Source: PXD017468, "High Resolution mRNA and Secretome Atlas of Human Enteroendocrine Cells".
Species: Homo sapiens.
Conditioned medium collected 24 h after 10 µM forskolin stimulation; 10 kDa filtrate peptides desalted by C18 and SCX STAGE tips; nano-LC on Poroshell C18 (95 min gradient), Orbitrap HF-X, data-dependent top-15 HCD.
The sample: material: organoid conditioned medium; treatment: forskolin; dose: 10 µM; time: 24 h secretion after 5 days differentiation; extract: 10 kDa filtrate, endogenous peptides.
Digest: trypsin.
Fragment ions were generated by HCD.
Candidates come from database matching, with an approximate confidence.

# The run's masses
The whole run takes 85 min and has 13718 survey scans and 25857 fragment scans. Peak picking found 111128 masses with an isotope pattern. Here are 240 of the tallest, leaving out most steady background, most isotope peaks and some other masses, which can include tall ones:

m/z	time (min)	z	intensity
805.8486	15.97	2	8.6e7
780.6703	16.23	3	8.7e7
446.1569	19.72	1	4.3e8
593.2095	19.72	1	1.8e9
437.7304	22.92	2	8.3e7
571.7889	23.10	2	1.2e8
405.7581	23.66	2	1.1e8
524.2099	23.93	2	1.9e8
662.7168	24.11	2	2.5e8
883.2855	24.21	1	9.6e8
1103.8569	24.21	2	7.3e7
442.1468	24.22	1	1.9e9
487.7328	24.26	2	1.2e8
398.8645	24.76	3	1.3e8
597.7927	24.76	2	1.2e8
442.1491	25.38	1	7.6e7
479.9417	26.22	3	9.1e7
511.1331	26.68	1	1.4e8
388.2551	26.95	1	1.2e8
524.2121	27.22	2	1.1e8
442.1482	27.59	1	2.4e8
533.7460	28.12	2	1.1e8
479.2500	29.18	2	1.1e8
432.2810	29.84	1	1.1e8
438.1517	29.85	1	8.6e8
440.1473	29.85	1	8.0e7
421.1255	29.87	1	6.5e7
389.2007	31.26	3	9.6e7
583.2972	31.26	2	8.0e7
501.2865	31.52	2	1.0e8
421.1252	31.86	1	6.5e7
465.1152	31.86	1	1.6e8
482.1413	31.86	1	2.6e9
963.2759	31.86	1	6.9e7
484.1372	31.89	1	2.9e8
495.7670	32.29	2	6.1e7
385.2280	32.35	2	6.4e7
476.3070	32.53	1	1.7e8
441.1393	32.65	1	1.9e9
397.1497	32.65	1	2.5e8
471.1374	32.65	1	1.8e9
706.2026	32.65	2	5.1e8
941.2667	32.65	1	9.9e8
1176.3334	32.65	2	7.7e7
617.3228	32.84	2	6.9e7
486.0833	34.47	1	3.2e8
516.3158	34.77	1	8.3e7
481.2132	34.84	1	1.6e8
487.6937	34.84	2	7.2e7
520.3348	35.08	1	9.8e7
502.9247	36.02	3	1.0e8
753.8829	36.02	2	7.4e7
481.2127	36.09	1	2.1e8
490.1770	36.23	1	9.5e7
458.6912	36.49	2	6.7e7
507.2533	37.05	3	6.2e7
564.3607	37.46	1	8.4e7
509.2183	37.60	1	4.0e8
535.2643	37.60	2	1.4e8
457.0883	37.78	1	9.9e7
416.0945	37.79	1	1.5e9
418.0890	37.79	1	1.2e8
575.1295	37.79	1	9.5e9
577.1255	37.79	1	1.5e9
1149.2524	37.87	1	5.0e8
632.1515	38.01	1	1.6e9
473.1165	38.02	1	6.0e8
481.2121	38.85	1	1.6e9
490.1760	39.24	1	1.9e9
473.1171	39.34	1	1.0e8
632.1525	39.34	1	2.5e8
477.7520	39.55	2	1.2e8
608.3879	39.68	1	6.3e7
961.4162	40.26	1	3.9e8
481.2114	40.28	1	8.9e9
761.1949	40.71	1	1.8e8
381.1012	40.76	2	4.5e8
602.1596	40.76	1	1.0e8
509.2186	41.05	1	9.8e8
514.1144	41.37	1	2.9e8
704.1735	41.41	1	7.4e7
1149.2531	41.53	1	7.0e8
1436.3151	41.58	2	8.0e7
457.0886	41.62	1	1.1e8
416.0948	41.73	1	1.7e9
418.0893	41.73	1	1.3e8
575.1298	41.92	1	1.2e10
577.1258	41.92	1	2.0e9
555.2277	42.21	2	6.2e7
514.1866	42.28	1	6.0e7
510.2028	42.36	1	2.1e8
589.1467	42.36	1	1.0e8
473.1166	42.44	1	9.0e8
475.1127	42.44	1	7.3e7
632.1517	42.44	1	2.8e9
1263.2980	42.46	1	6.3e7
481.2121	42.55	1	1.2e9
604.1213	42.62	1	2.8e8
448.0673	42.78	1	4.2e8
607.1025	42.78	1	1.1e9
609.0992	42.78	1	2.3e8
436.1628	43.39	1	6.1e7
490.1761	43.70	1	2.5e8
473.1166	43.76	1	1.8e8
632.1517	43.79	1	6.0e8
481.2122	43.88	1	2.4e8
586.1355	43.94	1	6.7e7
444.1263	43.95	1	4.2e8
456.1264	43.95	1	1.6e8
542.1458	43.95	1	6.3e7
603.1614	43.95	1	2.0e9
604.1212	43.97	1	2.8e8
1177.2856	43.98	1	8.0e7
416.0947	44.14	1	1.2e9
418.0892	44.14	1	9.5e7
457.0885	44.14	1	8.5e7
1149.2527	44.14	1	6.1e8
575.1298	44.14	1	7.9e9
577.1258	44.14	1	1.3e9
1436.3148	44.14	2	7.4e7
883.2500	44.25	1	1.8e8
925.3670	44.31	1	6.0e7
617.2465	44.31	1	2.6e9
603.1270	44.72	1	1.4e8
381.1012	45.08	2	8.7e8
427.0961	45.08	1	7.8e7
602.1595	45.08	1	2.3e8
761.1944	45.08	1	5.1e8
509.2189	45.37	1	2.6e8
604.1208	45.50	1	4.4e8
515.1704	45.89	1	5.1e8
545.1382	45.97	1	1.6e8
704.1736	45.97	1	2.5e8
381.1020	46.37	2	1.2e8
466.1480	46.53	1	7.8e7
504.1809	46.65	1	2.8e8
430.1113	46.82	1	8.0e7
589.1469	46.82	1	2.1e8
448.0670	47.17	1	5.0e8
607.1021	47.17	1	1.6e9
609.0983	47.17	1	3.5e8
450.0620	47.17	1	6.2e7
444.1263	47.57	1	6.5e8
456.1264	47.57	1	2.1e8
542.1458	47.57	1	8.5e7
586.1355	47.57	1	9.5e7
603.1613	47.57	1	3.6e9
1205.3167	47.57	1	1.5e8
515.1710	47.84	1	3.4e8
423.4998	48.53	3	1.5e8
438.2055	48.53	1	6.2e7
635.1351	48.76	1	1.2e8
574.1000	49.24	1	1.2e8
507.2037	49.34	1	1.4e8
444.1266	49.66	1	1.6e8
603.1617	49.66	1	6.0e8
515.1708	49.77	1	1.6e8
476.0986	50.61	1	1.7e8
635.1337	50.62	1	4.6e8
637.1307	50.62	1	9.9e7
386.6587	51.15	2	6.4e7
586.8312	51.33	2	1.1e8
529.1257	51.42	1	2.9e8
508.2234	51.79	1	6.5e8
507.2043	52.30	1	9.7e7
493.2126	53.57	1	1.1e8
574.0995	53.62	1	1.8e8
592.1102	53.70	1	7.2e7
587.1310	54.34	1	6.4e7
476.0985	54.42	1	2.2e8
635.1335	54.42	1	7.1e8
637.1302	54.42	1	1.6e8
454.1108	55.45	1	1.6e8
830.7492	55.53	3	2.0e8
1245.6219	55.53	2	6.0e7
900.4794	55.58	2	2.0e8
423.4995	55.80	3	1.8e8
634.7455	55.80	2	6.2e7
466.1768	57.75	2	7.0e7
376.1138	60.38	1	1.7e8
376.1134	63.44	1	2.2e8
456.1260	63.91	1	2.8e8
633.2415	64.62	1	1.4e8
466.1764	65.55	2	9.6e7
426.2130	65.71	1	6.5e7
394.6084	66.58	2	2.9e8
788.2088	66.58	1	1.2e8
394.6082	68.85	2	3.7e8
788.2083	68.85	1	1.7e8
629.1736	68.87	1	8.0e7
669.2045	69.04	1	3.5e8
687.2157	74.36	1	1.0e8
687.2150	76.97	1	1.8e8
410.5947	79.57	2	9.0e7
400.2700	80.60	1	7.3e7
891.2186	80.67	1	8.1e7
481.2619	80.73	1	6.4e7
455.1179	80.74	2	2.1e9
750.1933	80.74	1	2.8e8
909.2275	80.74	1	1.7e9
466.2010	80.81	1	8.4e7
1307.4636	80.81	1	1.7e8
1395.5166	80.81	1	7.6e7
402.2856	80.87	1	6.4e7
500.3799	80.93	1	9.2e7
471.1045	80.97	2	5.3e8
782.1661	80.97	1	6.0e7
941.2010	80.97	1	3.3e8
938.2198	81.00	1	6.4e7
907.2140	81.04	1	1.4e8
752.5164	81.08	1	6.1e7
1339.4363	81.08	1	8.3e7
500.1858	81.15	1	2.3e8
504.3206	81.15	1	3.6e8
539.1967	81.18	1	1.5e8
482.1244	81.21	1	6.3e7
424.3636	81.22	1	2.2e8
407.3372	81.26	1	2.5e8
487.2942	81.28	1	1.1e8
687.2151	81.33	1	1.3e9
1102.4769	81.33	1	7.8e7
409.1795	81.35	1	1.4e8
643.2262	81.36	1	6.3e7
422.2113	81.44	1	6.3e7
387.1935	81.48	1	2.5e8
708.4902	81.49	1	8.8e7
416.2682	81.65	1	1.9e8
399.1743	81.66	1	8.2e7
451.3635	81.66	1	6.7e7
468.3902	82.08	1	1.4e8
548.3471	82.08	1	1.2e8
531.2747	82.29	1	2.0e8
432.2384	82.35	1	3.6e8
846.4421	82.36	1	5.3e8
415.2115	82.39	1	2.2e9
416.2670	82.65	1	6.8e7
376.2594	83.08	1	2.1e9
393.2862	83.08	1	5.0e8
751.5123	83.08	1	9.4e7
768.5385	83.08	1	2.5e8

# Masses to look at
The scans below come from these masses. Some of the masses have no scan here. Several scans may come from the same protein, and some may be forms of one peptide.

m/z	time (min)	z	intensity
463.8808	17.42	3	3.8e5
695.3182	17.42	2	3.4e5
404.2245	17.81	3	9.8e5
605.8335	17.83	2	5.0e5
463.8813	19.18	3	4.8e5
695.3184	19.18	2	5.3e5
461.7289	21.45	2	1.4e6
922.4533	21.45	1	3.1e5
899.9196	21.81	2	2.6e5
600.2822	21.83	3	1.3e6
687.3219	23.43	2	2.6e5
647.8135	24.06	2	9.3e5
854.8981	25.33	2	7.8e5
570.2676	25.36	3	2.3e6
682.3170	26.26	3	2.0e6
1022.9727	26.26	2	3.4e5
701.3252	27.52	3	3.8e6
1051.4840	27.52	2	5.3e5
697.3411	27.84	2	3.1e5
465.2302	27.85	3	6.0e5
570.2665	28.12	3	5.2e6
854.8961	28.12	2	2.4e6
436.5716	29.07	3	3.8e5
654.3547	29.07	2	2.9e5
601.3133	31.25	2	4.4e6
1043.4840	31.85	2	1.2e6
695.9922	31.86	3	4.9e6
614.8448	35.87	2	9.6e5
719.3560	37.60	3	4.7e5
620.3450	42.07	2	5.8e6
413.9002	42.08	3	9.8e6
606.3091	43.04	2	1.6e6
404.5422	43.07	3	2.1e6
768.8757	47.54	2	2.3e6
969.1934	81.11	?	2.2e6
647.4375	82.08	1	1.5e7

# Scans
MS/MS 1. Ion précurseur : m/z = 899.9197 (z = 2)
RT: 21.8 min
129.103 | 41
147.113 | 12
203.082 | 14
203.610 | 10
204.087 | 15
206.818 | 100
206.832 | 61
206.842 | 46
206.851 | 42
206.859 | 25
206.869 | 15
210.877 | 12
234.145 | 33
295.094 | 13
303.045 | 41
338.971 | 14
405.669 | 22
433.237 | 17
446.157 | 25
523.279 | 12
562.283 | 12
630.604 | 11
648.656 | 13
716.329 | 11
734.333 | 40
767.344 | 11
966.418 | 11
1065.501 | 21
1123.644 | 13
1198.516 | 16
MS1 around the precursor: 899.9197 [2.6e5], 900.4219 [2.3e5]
Proposed peptide: VGMGQKDSYVGDEAQSK
Assignment confidence: firm, 99%
Interpreted peaks: {"129.10": "a2+", "734.33": "y7+", "234.15": "y2+", "1065.50": "b10+", "433.24": "y4+", "1198.52": "y11+", "147.11": "y1+", "562.28": "y5+", "966.42": "b9+", "716.33": "b7+"}

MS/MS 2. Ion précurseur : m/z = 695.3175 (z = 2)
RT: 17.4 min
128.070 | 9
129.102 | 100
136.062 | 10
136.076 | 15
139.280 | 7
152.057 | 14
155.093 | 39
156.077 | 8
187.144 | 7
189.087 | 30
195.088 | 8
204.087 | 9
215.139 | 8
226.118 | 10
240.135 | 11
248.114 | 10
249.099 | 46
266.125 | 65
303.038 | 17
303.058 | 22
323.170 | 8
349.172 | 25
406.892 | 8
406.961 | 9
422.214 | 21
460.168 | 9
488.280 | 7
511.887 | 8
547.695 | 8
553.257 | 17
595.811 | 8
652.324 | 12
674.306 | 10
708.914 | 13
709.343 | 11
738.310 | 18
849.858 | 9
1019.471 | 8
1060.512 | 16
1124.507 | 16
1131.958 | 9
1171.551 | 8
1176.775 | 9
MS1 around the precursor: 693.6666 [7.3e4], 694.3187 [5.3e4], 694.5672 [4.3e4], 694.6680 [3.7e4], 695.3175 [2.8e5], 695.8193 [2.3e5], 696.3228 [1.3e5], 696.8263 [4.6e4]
Proposed peptide: HQGVMVGM[+15.9949]GQKDS
Assignment confidence: firm, 99%
Interpreted peaks: {"266.13": "b2+", "249.10": "b2-NH3+", "349.17": "y3+", "422.21": "b4+", "738.31": "y7+", "553.26": "b5+", "1124.51": "y11+", "1060.51": "y11-CH4SO+", "652.32": "b6+", "709.34": "b7+", "248.11": "b2-H2O+", "674.31": "y7-CH4SO+"}

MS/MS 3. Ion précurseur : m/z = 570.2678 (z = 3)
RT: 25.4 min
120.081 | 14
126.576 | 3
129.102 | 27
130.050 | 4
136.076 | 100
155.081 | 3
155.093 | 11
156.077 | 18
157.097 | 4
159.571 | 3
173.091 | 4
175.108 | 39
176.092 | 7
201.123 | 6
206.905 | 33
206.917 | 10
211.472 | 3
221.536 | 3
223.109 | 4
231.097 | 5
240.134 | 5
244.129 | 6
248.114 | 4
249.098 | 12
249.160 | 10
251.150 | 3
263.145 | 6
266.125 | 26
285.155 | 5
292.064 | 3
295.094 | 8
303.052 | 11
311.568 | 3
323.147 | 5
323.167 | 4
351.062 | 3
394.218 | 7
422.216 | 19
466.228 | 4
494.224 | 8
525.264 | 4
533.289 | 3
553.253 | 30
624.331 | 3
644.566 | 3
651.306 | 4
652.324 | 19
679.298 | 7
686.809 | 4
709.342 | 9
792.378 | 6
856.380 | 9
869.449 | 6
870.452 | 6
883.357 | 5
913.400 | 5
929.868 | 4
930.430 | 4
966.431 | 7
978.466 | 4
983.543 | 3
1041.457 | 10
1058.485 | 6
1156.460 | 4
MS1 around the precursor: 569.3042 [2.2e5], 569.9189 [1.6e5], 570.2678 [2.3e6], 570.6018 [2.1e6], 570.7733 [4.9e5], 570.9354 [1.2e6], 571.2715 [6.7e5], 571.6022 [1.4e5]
Against scan 2, the neutral mass is about 319.16 Da heavier. Shared peaks include that scan's b2+, b4+, b5+, b6+ and b7+.
Proposed peptide: HQGVMVGM[+15.9949]GQKDSYVG
Assignment confidence: firm, 99%
Interpreted peaks: {"136.08": "immonium Y", "175.11": "y2+", "553.25": "b5+", "266.13": "b2+", "422.22": "b4+", "652.32": "b6+", "249.10": "b2-NH3+", "1041.46": "b10+", "856.38": "b8+", "709.34": "b7+", "494.22": "internal-KDSY", "394.22": "a4+", "244.13": "internal-KD", "792.38": "b8-CH4SO+", "323.15": "b3+", "285.16": "internal-QGV", "913.40": "b9+", "248.11": "b2-H2O+", "651.31": "y6-NH3+", "157.10": "y2-H2O+", "624.33": "a6+"}

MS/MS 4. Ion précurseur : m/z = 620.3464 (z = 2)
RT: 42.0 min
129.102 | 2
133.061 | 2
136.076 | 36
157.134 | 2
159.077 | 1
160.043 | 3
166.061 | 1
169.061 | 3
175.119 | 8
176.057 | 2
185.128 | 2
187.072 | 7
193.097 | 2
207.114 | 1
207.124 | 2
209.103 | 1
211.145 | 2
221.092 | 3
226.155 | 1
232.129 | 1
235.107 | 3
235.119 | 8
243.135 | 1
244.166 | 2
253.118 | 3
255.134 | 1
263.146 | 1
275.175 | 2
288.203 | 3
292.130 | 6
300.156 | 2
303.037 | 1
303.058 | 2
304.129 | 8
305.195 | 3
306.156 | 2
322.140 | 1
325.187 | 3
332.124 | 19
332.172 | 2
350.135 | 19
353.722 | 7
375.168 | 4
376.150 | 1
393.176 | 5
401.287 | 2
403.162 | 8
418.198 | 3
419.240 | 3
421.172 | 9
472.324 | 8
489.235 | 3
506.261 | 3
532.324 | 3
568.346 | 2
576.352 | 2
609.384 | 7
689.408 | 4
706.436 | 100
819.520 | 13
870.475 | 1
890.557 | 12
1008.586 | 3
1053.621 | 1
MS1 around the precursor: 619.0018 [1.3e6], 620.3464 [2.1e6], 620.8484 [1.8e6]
Proposed peptide: EGYALPHAILR
Assignment confidence: firm, 99%
Interpreted peaks: {"706.44": "y6+", "136.08": "immonium Y", "332.12": "b3-H2O+", "350.14": "b3+", "819.52": "y7+", "890.56": "y8+", "421.17": "b4+", "235.12": "internal-PH", "175.12": "y1+", "472.32": "y4+", "403.16": "b4-H2O+", "353.72": "y6++", "187.07": "b2+", "609.38": "y5+", "292.13": "internal-GYA", "393.18": "a4+", "689.41": "y6-NH3+", "221.09": "internal-GY", "235.11": "internal-YA", "288.20": "y2+", "169.06": "b2-H2O+", "419.24": "internal-ALPH", "305.20": "y5++", "532.32": "internal-PHAIL", "401.29": "y3+", "306.16": "internal-PHA", "157.13": "internal-AL-CO", "185.13": "internal-AL", "211.15": "internal-LP", "193.10": "internal-GY-CO", "207.12": "internal-PH-CO", "322.14": "a3+", "1053.62": "y9+", "159.08": "a2+", "207.11": "internal-YA-CO", "209.10": "internal-HA"}

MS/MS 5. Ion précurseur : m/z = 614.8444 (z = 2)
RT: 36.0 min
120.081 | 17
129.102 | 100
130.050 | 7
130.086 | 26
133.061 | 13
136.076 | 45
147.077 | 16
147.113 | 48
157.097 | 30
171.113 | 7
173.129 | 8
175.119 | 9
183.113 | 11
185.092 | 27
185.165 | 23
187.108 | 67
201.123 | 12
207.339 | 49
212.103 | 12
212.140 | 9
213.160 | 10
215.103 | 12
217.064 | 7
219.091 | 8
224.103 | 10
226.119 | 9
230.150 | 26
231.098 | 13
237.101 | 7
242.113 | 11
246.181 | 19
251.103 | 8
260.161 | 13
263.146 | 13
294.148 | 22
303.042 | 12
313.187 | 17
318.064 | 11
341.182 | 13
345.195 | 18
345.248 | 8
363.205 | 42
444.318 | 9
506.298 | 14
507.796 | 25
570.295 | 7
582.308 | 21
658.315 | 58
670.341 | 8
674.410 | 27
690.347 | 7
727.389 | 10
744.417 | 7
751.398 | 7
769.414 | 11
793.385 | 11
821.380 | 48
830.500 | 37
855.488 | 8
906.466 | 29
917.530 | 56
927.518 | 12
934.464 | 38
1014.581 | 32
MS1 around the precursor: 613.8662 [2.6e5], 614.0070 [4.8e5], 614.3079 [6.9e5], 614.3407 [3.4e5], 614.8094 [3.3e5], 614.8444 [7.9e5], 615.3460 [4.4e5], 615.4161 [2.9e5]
Proposed peptide: DVPSGVTEVVVK
Assignment confidence: firm, 99%
Interpreted peaks: {"129.10": "y1-H2O+", "187.11": "a2+", "917.53": "y9+", "147.11": "y1+", "830.50": "y8+", "1014.58": "y10+", "674.41": "y6+", "130.09": "y1-NH3+", "507.80": "y10++", "294.15": "b3-H2O+", "246.18": "y2+", "341.18": "internal-VPSG", "215.10": "b2+", "242.11": "internal-PSG", "224.10": "internal-PSG-H2O", "444.32": "y4+", "345.25": "y3+"}

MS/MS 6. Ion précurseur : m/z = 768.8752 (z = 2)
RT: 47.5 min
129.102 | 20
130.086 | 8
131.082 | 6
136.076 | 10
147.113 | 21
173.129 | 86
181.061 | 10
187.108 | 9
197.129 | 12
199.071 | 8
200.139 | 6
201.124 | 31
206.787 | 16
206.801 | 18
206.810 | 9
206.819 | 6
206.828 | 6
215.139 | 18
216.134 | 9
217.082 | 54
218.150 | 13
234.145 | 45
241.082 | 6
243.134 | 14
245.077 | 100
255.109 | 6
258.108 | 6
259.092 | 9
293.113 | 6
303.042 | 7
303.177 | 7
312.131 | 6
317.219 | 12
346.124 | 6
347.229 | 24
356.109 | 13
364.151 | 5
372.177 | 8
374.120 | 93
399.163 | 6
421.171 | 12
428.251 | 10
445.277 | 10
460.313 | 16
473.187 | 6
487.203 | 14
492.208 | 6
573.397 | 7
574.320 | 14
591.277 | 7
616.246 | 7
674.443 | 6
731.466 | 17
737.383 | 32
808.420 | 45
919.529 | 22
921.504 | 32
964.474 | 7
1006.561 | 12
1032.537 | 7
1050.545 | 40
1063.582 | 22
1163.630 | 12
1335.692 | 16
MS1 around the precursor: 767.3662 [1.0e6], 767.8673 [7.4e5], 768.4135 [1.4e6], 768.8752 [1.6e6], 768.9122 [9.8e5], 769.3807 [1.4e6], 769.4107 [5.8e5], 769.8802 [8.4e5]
Proposed peptide: DEEIELAYEQVAK
Assignment confidence: firm, 99%
Interpreted peaks: {"245.08": "b2+", "374.12": "b3+", "217.08": "a2+", "808.42": "y7+", "1050.55": "y9+", "921.50": "y8+", "737.38": "y6+", "201.12": "y2-NH3+", "147.11": "y1+", "129.10": "y1-H2O+", "215.14": "internal-EI-CO", "243.13": "internal-EI", "574.32": "y5+", "487.20": "b4+", "218.15": "y2+", "356.11": "b3-H2O+", "317.22": "y3+", "421.17": "internal-YEQ", "1163.63": "y10+", "428.25": "y4-NH3+", "445.28": "y4+", "136.08": "immonium Y", "259.09": "internal-EE", "372.18": "internal-EEI", "130.09": "y1-NH3+", "1032.54": "y9-H2O+", "616.25": "b5+", "293.11": "internal-YE", "492.21": "internal-AYEQ", "241.08": "internal-EE-H2O", "200.14": "y2-H2O+", "258.11": "internal-EQ", "346.12": "a3+", "364.15": "internal-AYE"}

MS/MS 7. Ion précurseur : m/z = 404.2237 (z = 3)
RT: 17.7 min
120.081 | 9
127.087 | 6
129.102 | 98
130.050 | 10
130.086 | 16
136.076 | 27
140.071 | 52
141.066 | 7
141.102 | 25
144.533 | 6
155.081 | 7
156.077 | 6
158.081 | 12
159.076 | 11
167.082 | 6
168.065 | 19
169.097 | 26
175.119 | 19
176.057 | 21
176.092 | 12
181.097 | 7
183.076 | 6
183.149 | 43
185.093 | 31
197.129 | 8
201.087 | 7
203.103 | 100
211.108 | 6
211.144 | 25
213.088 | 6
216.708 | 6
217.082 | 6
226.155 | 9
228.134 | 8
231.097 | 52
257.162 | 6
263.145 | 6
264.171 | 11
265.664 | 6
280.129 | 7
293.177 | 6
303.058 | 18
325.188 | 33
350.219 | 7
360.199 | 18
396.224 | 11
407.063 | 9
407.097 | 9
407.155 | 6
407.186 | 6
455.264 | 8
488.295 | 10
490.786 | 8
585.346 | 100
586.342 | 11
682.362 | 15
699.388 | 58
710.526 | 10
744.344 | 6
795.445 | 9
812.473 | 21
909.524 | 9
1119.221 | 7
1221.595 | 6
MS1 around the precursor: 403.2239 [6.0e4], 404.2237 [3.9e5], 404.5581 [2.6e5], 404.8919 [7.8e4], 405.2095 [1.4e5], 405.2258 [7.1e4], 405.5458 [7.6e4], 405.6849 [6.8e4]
Proposed peptide: TEAPLNPKANR
Assignment confidence: firm, 99%
Interpreted peaks: {"585.35": "y5+", "203.10": "a2+", "699.39": "y6+", "231.10": "b2+", "325.19": "internal-PLN", "812.47": "y7+", "175.12": "y1+", "360.20": "y3+", "682.36": "y6-NH3+", "396.22": "internal-APLN", "488.30": "y4+", "909.52": "y8+", "795.45": "y7-NH3+", "455.26": "y8++", "490.79": "y9++", "213.09": "b2-H2O+", "293.18": "y5++"}

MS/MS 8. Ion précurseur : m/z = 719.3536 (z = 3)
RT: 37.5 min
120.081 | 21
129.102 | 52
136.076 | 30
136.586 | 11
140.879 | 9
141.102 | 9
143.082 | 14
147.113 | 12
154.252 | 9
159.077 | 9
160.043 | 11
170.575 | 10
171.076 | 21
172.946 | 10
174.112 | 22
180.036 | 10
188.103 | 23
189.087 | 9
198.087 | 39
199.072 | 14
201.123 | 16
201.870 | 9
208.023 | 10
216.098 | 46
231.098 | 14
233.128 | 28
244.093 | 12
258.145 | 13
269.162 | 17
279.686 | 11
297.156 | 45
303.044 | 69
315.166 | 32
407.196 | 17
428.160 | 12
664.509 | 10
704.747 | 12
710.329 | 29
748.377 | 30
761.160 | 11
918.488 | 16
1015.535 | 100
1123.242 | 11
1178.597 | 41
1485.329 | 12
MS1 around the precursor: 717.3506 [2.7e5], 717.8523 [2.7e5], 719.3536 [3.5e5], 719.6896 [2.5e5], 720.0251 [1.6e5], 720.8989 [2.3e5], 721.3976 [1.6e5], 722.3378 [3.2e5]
Proposed peptide: NTVLSGGTTM[+15.9949]YPGIADRMQK
Assignment confidence: good, 90%
Interpreted peaks: {"1015.54": "y9+", "129.10": "y1-H2O+", "216.10": "b2+", "297.16": "b3-H2O+", "1178.60": "y10+", "198.09": "b2-H2O+", "315.17": "b3+", "748.38": "y6+", "136.08": "immonium Y", "188.10": "a2+", "918.49": "y8+", "201.12": "internal-TV", "199.07": "b2-NH3+", "258.15": "y2-NH3+", "147.11": "y1+", "159.08": "internal-GT"}

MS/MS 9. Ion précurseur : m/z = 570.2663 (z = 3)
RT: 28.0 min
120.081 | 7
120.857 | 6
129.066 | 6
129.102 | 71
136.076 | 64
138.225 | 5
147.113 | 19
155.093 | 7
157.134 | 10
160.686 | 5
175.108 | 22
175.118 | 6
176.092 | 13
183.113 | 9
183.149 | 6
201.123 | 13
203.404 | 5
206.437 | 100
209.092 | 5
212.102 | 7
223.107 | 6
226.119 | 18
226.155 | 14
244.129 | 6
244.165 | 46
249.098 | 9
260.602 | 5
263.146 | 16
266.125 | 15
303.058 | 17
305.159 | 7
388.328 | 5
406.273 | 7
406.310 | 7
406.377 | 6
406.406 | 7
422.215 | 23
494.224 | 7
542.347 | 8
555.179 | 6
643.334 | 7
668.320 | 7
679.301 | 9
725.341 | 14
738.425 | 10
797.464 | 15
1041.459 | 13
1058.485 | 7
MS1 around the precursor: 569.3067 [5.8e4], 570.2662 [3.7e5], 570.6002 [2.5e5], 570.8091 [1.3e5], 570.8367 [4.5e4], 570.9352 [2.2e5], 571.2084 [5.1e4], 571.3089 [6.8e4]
The same precursor as scan 3, but 3 min later. A modification may sit on another residue here, which would move the fragments between the two sites. Shared peaks include that scan's b2+, b4+, b10+ and y2+.
Proposed peptide: HQGVM[+15.9949]VGMGQKDSYVG
Assignment confidence: good, 85%
Interpreted peaks: {"136.08": "immonium Y", "422.22": "b4+", "175.11": "y2+", "266.13": "b2+", "725.34": "b7+", "1041.46": "b10+", "249.10": "b2-NH3+", "668.32": "b6+", "494.22": "internal-KDSY"}

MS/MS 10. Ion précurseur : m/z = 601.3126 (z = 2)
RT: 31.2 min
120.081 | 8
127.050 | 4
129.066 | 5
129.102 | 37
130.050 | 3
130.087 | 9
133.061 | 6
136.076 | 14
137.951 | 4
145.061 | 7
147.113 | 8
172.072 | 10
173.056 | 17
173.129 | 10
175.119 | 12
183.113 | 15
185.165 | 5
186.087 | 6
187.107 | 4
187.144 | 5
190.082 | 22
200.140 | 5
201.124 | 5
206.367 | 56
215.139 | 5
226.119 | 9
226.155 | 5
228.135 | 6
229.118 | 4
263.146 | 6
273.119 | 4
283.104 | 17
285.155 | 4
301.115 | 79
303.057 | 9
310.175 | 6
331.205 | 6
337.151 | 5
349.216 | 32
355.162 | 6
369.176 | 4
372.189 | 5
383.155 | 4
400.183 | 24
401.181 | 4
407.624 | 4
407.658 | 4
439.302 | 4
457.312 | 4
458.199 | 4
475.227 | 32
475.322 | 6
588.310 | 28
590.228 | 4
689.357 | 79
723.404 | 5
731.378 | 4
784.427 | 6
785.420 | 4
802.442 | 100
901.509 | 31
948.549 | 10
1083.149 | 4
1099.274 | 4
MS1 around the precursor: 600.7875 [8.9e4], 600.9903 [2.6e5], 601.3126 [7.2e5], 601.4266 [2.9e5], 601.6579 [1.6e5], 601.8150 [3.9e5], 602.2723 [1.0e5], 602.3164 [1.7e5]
Proposed peptide: DGQVITIGNER
Assignment confidence: firm, 99%
Interpreted peaks: {"802.44": "y7+", "301.12": "b3+", "689.36": "y6+", "475.23": "y4+", "901.51": "y8+", "588.31": "y5+", "400.18": "b4+", "173.06": "b2+", "283.10": "b3-H2O+", "175.12": "y1+", "172.07": "internal-GN", "145.06": "a2+", "228.14": "internal-QV", "186.09": "internal-GQ", "784.43": "b8+", "372.19": "a4+", "215.14": "internal-IT", "187.14": "internal-IT-CO", "200.14": "internal-QV-CO", "383.16": "b4-NH3+", "458.20": "y4-NH3+", "285.16": "internal-GQV", "785.42": "y7-NH3+", "273.12": "a3+", "401.18": "y3-NH3+"}

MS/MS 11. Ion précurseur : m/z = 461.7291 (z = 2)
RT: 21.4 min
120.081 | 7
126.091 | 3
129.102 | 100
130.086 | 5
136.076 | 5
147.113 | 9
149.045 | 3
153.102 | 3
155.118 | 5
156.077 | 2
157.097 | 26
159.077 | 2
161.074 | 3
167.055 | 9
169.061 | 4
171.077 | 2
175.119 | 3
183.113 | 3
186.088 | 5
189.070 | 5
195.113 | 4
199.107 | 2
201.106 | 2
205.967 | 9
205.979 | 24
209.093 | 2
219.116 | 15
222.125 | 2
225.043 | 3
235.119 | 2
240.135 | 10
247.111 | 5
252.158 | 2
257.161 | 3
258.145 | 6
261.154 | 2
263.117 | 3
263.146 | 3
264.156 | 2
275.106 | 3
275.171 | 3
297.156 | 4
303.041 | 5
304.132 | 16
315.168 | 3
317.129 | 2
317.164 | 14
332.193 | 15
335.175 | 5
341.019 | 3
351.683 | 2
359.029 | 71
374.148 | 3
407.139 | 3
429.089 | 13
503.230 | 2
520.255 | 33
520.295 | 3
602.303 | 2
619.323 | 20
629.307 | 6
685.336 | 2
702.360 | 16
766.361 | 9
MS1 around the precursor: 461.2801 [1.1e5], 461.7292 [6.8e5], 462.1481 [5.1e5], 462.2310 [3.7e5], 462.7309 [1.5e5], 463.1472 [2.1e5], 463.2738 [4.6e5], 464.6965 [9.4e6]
Proposed peptide: GVM[+15.9949]VGMGQK
Assignment confidence: firm, 99%
Interpreted peaks: {"129.10": "a2+", "520.26": "y5+", "157.10": "b2+", "619.32": "y6+", "702.36": "y7-CH4SO+", "304.13": "b3+", "332.19": "y3+", "219.12": "internal-VM[+15.9949]-CO", "240.14": "b3-CH4SO+", "147.11": "y1+", "766.36": "y7+", "258.15": "y2-NH3+", "130.09": "y1-NH3+", "189.07": "internal-GM", "186.09": "internal-GQ", "247.11": "internal-VM[+15.9949]", "161.07": "internal-GM-CO", "275.17": "y2+", "315.17": "y3-NH3+", "257.16": "y2-H2O+", "374.15": "internal-GMGQ", "503.23": "y5-NH3+", "317.13": "internal-MGQ", "602.30": "y6-NH3+"}

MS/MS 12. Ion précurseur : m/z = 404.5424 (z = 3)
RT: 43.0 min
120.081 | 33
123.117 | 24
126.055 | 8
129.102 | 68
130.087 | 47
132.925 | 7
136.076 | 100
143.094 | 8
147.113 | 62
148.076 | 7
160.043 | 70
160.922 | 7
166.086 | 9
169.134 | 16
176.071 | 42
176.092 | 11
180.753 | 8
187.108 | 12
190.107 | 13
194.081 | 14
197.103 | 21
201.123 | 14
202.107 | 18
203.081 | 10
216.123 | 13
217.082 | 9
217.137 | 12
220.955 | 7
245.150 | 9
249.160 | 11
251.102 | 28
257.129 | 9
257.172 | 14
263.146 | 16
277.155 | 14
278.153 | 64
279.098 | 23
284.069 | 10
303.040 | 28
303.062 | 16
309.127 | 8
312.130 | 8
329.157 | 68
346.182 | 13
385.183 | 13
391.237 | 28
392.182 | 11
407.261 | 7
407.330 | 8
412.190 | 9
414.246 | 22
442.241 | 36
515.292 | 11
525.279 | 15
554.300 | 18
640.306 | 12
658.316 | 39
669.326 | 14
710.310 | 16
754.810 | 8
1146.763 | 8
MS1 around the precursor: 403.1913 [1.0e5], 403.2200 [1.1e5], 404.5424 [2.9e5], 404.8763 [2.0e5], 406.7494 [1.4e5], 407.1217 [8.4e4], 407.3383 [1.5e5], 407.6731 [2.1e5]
Proposed peptide: GRDLTDYLMK
Assignment confidence: firm, 99%
Interpreted peaks: {"136.08": "immonium Y", "129.10": "y1-H2O+", "329.16": "b3+", "278.15": "y2+", "147.11": "y1+", "130.09": "y1-NH3+", "658.32": "b6+", "442.24": "b4+", "251.10": "internal-DY-CO", "391.24": "y3+", "279.10": "internal-DY", "414.25": "a4+", "197.10": "b2-NH3+", "554.30": "y4+", "263.15": "b5-H2O++", "525.28": "b5-H2O+", "277.16": "internal-YL", "669.33": "y5+", "640.31": "b6-H2O+", "249.16": "internal-YL-CO", "392.18": "internal-DYL", "217.08": "internal-TD", "312.13": "b3-NH3+"}

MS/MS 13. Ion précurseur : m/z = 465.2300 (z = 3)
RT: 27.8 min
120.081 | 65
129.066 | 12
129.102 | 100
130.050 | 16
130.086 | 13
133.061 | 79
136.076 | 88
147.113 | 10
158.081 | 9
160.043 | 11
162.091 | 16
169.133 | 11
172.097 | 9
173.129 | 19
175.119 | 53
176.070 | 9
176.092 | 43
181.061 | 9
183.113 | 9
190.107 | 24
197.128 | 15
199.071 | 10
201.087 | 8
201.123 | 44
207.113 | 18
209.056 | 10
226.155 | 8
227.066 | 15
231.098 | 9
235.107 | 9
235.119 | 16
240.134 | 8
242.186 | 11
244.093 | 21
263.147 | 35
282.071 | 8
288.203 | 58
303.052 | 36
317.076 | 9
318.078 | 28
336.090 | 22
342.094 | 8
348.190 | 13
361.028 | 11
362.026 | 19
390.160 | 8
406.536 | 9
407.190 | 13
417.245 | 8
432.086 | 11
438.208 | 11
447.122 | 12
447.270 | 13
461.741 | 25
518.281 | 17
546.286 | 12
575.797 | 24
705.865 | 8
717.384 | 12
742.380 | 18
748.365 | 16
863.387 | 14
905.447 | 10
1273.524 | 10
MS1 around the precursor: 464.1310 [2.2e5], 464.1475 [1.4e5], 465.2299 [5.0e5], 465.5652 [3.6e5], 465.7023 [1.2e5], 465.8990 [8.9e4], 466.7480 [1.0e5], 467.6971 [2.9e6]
Proposed peptide: DQDIYGREELR
Assignment confidence: firm, 99%
Interpreted peaks: {"136.08": "immonium Y", "288.20": "y2+", "175.12": "y1+", "461.74": "y7++", "575.80": "y9++", "244.09": "b2+", "742.38": "y6-NH3+", "518.28": "y8++", "227.07": "b2-NH3+", "546.29": "y4+", "905.45": "y7-NH3+", "342.09": "b3-NH3+", "417.25": "y3+"}

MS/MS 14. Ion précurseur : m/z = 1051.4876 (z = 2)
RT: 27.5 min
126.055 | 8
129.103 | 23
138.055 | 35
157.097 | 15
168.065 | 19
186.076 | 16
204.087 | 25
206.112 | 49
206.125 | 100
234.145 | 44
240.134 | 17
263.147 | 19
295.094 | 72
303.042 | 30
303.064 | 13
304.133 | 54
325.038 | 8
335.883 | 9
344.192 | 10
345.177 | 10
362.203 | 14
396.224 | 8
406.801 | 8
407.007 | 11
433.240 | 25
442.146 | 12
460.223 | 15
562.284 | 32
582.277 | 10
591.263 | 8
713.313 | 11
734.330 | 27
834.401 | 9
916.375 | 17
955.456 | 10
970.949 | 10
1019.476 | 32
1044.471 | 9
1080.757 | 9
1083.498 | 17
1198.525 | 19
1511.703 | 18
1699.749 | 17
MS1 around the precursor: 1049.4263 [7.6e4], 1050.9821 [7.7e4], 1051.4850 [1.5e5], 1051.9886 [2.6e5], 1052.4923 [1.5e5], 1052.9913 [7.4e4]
Against scan 11, this peptide measures about 1179.52 Da heavier. Shared peaks include scan 11's b2+ and b3+. Moved by the same mass: that scan's y3+ to 1511.70 (y14+ here), y5+ to 1699.75 (y16+ here).
Proposed peptide: GVM[+15.9949]VGMGQKDSYVGDEAQSK
Assignment confidence: firm, 99%
Interpreted peaks: {"304.13": "b3+", "234.15": "y2+", "1019.48": "b10+", "562.28": "y5+", "734.33": "y7+", "433.24": "y4+", "129.10": "a2+", "1198.53": "y11+", "1511.70": "y14+", "240.13": "b3-CH4SO+", "1083.50": "y10+", "1699.75": "y16+", "460.22": "b5+", "157.10": "b2+", "362.20": "y3+", "344.19": "y3-H2O+", "345.18": "y3-NH3+", "591.26": "b6+", "396.22": "b5-CH4SO+"}

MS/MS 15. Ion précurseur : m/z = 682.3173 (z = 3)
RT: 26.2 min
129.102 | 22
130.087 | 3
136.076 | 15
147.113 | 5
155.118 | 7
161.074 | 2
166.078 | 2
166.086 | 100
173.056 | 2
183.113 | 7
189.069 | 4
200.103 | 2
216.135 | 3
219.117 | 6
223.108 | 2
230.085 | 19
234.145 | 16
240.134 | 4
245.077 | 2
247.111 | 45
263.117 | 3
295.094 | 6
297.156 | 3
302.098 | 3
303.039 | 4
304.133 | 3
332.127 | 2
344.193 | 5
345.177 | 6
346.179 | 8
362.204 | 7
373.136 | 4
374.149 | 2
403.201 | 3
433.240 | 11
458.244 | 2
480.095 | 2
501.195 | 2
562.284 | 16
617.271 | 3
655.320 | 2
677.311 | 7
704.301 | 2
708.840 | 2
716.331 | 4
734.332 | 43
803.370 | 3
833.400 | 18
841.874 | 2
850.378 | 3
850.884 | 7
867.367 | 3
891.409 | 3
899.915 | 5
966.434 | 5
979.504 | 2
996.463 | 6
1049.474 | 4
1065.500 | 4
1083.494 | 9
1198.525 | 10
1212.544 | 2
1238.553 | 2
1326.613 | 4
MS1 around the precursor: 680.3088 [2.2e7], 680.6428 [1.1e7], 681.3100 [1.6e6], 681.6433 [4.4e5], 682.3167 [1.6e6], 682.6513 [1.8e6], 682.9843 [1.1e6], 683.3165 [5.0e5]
Against scan 14, this peptide measures about 57.03 Da lighter. Shared peaks include scan 14's y2+, y3+, y4+, y5+, y7+, y10+ and y11+. Moved by the same mass: that scan's b5+ to 403.20 (b4+ here).
Proposed peptide: VM[+15.9949]VGMGQKDSYVGDEAQSK
Assignment confidence: firm, 99%
Interpreted peaks: {"247.11": "b2+", "734.33": "y7+", "129.10": "y1-H2O+", "833.40": "y8+", "562.28": "y5+", "234.15": "y2+", "136.08": "immonium Y", "433.24": "y4+", "1198.53": "y11+", "1083.49": "y10+", "346.18": "b3+", "362.20": "y3+", "183.11": "b2-CH4SO+", "677.31": "y6+", "345.18": "y3-NH3+", "219.12": "a2+", "996.46": "y9+", "899.92": "y17++", "147.11": "y1+", "344.19": "y3-H2O+", "373.14": "internal-GDEA", "1326.61": "y12+", "189.07": "internal-GM", "1049.47": "b10+", "850.38": "y16++", "304.13": "internal-M[+15.9949]VG", "403.20": "b4+", "216.14": "y2-H2O+", "302.10": "internal-GDE", "130.09": "y1-NH3+", "891.41": "y17-NH3++", "173.06": "internal-GD", "1212.54": "b11+", "374.15": "internal-GMGQ", "161.07": "internal-GM-CO", "245.08": "internal-DE", "200.10": "internal-AQ", "655.32": "b7-CH4SO+", "841.87": "y16-NH3++"}

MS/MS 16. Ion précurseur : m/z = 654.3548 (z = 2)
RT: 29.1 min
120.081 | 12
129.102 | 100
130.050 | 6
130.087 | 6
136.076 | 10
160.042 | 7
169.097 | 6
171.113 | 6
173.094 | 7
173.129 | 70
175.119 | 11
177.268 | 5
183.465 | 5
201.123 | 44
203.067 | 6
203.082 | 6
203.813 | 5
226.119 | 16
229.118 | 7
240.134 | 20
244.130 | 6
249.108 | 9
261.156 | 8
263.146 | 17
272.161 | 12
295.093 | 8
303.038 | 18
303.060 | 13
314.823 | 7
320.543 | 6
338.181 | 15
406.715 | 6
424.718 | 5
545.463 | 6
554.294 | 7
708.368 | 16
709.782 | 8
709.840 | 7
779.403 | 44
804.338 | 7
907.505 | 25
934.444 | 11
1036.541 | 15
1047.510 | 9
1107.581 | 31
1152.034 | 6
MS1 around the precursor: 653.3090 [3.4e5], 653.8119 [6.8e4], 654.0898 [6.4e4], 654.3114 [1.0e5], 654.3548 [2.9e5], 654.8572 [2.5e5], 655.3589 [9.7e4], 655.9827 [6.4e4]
Proposed peptide: TVAEKALQEYR
Assignment confidence: firm, 99%
Interpreted peaks: {"173.13": "a2+", "779.40": "y6+", "201.12": "b2+", "1107.58": "y9+", "907.51": "y7+", "708.37": "y5+", "338.18": "y2+", "1036.54": "y8+", "272.16": "b3+", "175.12": "y1+", "136.08": "immonium Y", "554.29": "y9++", "171.11": "internal-VA"}

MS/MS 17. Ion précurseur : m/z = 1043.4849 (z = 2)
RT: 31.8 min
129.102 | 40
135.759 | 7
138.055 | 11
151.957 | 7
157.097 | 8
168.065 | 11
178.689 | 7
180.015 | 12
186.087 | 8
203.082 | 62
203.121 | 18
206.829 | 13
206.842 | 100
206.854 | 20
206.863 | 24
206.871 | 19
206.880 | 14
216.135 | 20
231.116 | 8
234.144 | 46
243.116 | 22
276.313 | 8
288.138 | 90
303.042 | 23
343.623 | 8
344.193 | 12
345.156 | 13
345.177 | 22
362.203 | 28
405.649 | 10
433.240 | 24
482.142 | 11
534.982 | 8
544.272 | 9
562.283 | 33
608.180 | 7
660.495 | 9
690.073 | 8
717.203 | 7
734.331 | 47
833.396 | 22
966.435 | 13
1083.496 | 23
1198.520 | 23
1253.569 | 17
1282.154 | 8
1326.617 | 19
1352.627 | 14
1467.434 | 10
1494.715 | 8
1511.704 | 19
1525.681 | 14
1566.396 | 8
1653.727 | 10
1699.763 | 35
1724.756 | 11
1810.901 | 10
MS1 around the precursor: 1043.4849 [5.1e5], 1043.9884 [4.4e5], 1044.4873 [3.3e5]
Relative to scan 14, this peptide measures about 16.01 Da lighter. Recurring here: that scan's y3+, y4+, y5+, y7+, y10+, y11+, y14+ and y16+.
Proposed peptide: GVMVGMGQKDSYVGDEAQSK
Assignment confidence: firm, 99%
Interpreted peaks: {"288.14": "b3+", "734.33": "y7+", "234.14": "y2+", "129.10": "a2+", "1699.76": "y16+", "562.28": "y5+", "362.20": "y3+", "433.24": "y4+", "1198.52": "y11+", "1083.50": "y10+", "833.40": "y8+", "345.18": "y3-NH3+", "216.14": "y2-H2O+", "1326.62": "y12+", "1511.70": "y14+", "203.12": "internal-VM-CO", "1253.57": "b12+", "1352.63": "b13+", "345.16": "internal-VGMG", "344.19": "y3-H2O+", "1724.76": "b17+", "1653.73": "b16+", "544.27": "y5-H2O+", "157.10": "b2+", "231.12": "internal-VM", "186.09": "internal-GQ"}

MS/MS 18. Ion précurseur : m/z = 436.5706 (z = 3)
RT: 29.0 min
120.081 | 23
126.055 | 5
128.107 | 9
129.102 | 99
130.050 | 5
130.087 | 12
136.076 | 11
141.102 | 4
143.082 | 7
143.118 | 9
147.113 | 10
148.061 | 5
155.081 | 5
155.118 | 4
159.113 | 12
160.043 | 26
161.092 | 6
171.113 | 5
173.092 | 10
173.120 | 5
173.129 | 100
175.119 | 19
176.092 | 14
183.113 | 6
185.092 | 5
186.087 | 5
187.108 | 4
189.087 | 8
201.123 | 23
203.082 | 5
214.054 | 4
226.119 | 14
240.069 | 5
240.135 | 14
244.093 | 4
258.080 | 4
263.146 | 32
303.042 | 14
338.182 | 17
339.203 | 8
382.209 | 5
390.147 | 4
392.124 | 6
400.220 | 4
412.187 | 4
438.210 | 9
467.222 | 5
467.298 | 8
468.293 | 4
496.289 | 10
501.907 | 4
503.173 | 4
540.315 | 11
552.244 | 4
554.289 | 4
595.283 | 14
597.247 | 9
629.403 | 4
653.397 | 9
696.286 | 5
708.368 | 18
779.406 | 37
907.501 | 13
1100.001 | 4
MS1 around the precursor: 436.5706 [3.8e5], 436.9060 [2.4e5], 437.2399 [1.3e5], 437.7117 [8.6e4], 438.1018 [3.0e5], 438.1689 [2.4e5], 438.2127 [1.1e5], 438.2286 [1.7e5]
Same neutral mass as scan 16, at another charge and at about the same time. Shared peaks include that scan's b2+, y1+, y2+, y5+, y6+, y7+ and y9++.
Proposed peptide: TVAEKALQEYR
Assignment confidence: firm, 99%
Interpreted peaks: {"173.13": "a2+", "779.41": "y6+", "201.12": "b2+", "175.12": "y1+", "708.37": "y5+", "338.18": "y2+", "595.28": "y4+", "907.50": "y7+", "136.08": "immonium Y", "183.11": "b2-H2O+", "467.22": "y3+", "400.22": "internal-AEKA", "554.29": "y9++"}

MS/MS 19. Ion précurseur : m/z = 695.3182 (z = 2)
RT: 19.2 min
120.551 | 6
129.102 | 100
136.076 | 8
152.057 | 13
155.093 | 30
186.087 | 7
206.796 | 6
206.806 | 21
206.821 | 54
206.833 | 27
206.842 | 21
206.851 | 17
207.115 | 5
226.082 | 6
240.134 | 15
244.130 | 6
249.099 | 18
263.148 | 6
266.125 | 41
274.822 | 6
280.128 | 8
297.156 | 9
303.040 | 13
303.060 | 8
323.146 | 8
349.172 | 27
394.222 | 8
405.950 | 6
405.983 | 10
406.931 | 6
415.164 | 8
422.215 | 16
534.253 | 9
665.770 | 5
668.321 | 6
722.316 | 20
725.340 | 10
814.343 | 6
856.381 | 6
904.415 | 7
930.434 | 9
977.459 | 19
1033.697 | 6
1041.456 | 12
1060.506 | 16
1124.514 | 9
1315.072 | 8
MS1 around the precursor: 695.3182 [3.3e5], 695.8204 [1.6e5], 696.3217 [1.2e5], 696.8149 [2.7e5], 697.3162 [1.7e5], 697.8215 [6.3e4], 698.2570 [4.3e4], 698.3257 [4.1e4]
Same precursor as scan 2, but 2 min later. A modification may sit on another residue here, which would move the fragments between the two sites. The peaks in common include that scan's b2+, b4+, y3+ and y11+.
Proposed peptide: HQGVM[+15.9949]VGMGQKDS
Assignment confidence: firm, 99%
Interpreted peaks: {"266.13": "b2+", "349.17": "y3+", "722.32": "y7+", "977.46": "b10-CH4SO+", "249.10": "b2-NH3+", "1060.51": "y11-CH4SO+", "422.22": "b4+", "1041.46": "b10+", "725.34": "b7+", "1124.51": "y11+", "534.25": "y5+", "394.22": "a4+", "323.15": "b3+", "904.42": "y9-CH4SO+", "668.32": "b6+", "856.38": "b8+"}

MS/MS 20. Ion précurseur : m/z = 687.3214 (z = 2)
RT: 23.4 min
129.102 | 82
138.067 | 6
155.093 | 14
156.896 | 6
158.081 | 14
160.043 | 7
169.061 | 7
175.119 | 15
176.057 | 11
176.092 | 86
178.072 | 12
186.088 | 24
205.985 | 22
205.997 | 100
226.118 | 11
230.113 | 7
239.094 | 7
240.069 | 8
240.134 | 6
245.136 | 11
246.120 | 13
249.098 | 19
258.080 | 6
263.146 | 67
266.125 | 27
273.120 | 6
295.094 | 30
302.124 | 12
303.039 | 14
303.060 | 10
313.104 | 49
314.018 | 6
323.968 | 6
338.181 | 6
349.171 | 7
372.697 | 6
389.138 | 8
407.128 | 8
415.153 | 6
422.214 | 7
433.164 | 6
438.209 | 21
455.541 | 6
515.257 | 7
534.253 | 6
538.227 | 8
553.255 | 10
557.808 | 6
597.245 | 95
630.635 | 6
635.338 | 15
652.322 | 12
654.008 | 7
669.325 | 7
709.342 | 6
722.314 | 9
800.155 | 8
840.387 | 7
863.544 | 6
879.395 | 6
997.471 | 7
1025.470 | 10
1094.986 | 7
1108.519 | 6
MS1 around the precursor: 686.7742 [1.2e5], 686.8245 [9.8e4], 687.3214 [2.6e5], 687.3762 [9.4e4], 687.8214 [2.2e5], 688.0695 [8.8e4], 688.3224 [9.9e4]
Compared with scan 2, this peptide measures about 15.99 Da lighter. Recurring here: scan 2's b2+, b4+, b5+, b6+, b7+ and y3+. Moved by the same mass: that scan's y7+ to 722.31, y11+ to 1108.52.
Proposed peptide: HQGVMVGMGQKDS
Assignment confidence: good, 90%
Interpreted peaks: {"266.13": "b2+", "249.10": "b2-NH3+", "652.32": "b6+", "553.26": "b5+", "1025.47": "b10+", "722.31": "y7+", "349.17": "y3+", "422.21": "b4+", "997.47": "a10+", "840.39": "b8+", "534.25": "y5+", "1108.52": "y11+", "709.34": "b7+", "879.40": "b9-H2O+"}

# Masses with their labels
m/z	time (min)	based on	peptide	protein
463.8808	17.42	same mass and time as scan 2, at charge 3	HQGVMVGM[+15.9949]GQKDS	ACTG1 (or a close relative)
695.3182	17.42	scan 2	HQGVMVGM[+15.9949]GQKDS	ACTG1 (or a close relative)
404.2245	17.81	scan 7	TEAPLNPKANR	ACTG1 (or a close relative)
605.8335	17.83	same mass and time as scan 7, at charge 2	TEAPLNPKANR	ACTG1 (or a close relative)
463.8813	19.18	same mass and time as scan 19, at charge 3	HQGVM[+15.9949]VGMGQKDS	ACTG1 (or a close relative)
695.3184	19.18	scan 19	HQGVM[+15.9949]VGMGQKDS	ACTG1 (or a close relative)
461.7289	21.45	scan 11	GVM[+15.9949]VGMGQK	ACTG1 (or a close relative)
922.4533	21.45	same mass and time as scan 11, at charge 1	GVM[+15.9949]VGMGQK	ACTG1 (or a close relative)
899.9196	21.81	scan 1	VGMGQKDSYVGDEAQSK	ACTG1 (or a close relative)
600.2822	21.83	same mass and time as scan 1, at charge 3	VGMGQKDSYVGDEAQSK	ACTG1 (or a close relative)
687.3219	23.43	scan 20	HQGVMVGMGQKDS	ACTG1 (or a close relative)
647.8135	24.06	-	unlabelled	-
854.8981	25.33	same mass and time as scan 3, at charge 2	HQGVMVGM[+15.9949]GQKDSYVG	ACTG1 (or a close relative)
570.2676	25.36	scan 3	HQGVMVGM[+15.9949]GQKDSYVG	ACTG1 (or a close relative)
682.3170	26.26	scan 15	VM[+15.9949]VGMGQKDSYVGDEAQSK	ACTG1 (or a close relative)
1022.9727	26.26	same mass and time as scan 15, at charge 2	VM[+15.9949]VGMGQKDSYVGDEAQSK	ACTG1 (or a close relative)
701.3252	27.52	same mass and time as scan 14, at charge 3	GVM[+15.9949]VGMGQKDSYVGDEAQSK	ACTG1 (or a close relative)
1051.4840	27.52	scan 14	GVM[+15.9949]VGMGQKDSYVGDEAQSK	ACTG1 (or a close relative)
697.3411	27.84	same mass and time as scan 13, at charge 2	DQDIYGREELR	SERPINH1
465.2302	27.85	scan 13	DQDIYGREELR	SERPINH1
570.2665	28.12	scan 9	HQGVM[+15.9949]VGMGQKDSYVG	ACTG1 (or a close relative)
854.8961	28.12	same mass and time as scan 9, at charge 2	HQGVM[+15.9949]VGMGQKDSYVG	ACTG1 (or a close relative)
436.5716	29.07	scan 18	TVAEKALQEYR	CLU
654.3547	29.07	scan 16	TVAEKALQEYR	CLU
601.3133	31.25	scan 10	DGQVITIGNER	ACTG1 (or a close relative)
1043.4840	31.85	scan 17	GVMVGMGQKDSYVGDEAQSK	ACTG1 (or a close relative)
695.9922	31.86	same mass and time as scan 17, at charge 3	GVMVGMGQKDSYVGDEAQSK	ACTG1 (or a close relative)
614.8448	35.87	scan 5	DVPSGVTEVVVK	CLU
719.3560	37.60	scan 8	NTVLSGGTTM[+15.9949]YPGIADRMQK	ACTG1 (or a close relative)
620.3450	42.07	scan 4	EGYALPHAILR	ACTG1 (or a close relative)
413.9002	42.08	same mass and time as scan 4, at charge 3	EGYALPHAILR	ACTG1 (or a close relative)
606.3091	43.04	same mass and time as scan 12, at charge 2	GRDLTDYLMK	ACTG1 (or a close relative)
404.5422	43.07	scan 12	GRDLTDYLMK	ACTG1 (or a close relative)
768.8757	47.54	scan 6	DEEIELAYEQVAK	CLIC1
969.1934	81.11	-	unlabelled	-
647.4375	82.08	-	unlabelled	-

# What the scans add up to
- Scans 1, 2, 3, 4, 7, 8, 9, 10, 11, 12, 14, 15, 17, 19 and 20: 11 peptides of Actin, cytoplasmic 2 (ACTG1, P63261). These scans cover residues 40-61, 106-116, 167-177, 182-191, 244-254 and 296-315 of its 375 residues. Each could also come from a close relative.
- Scans 5, 16 and 18: 2 peptides of Clusterin (CLU, P10909). These scans cover residues 397-408 and 433-443 of its 449 residues.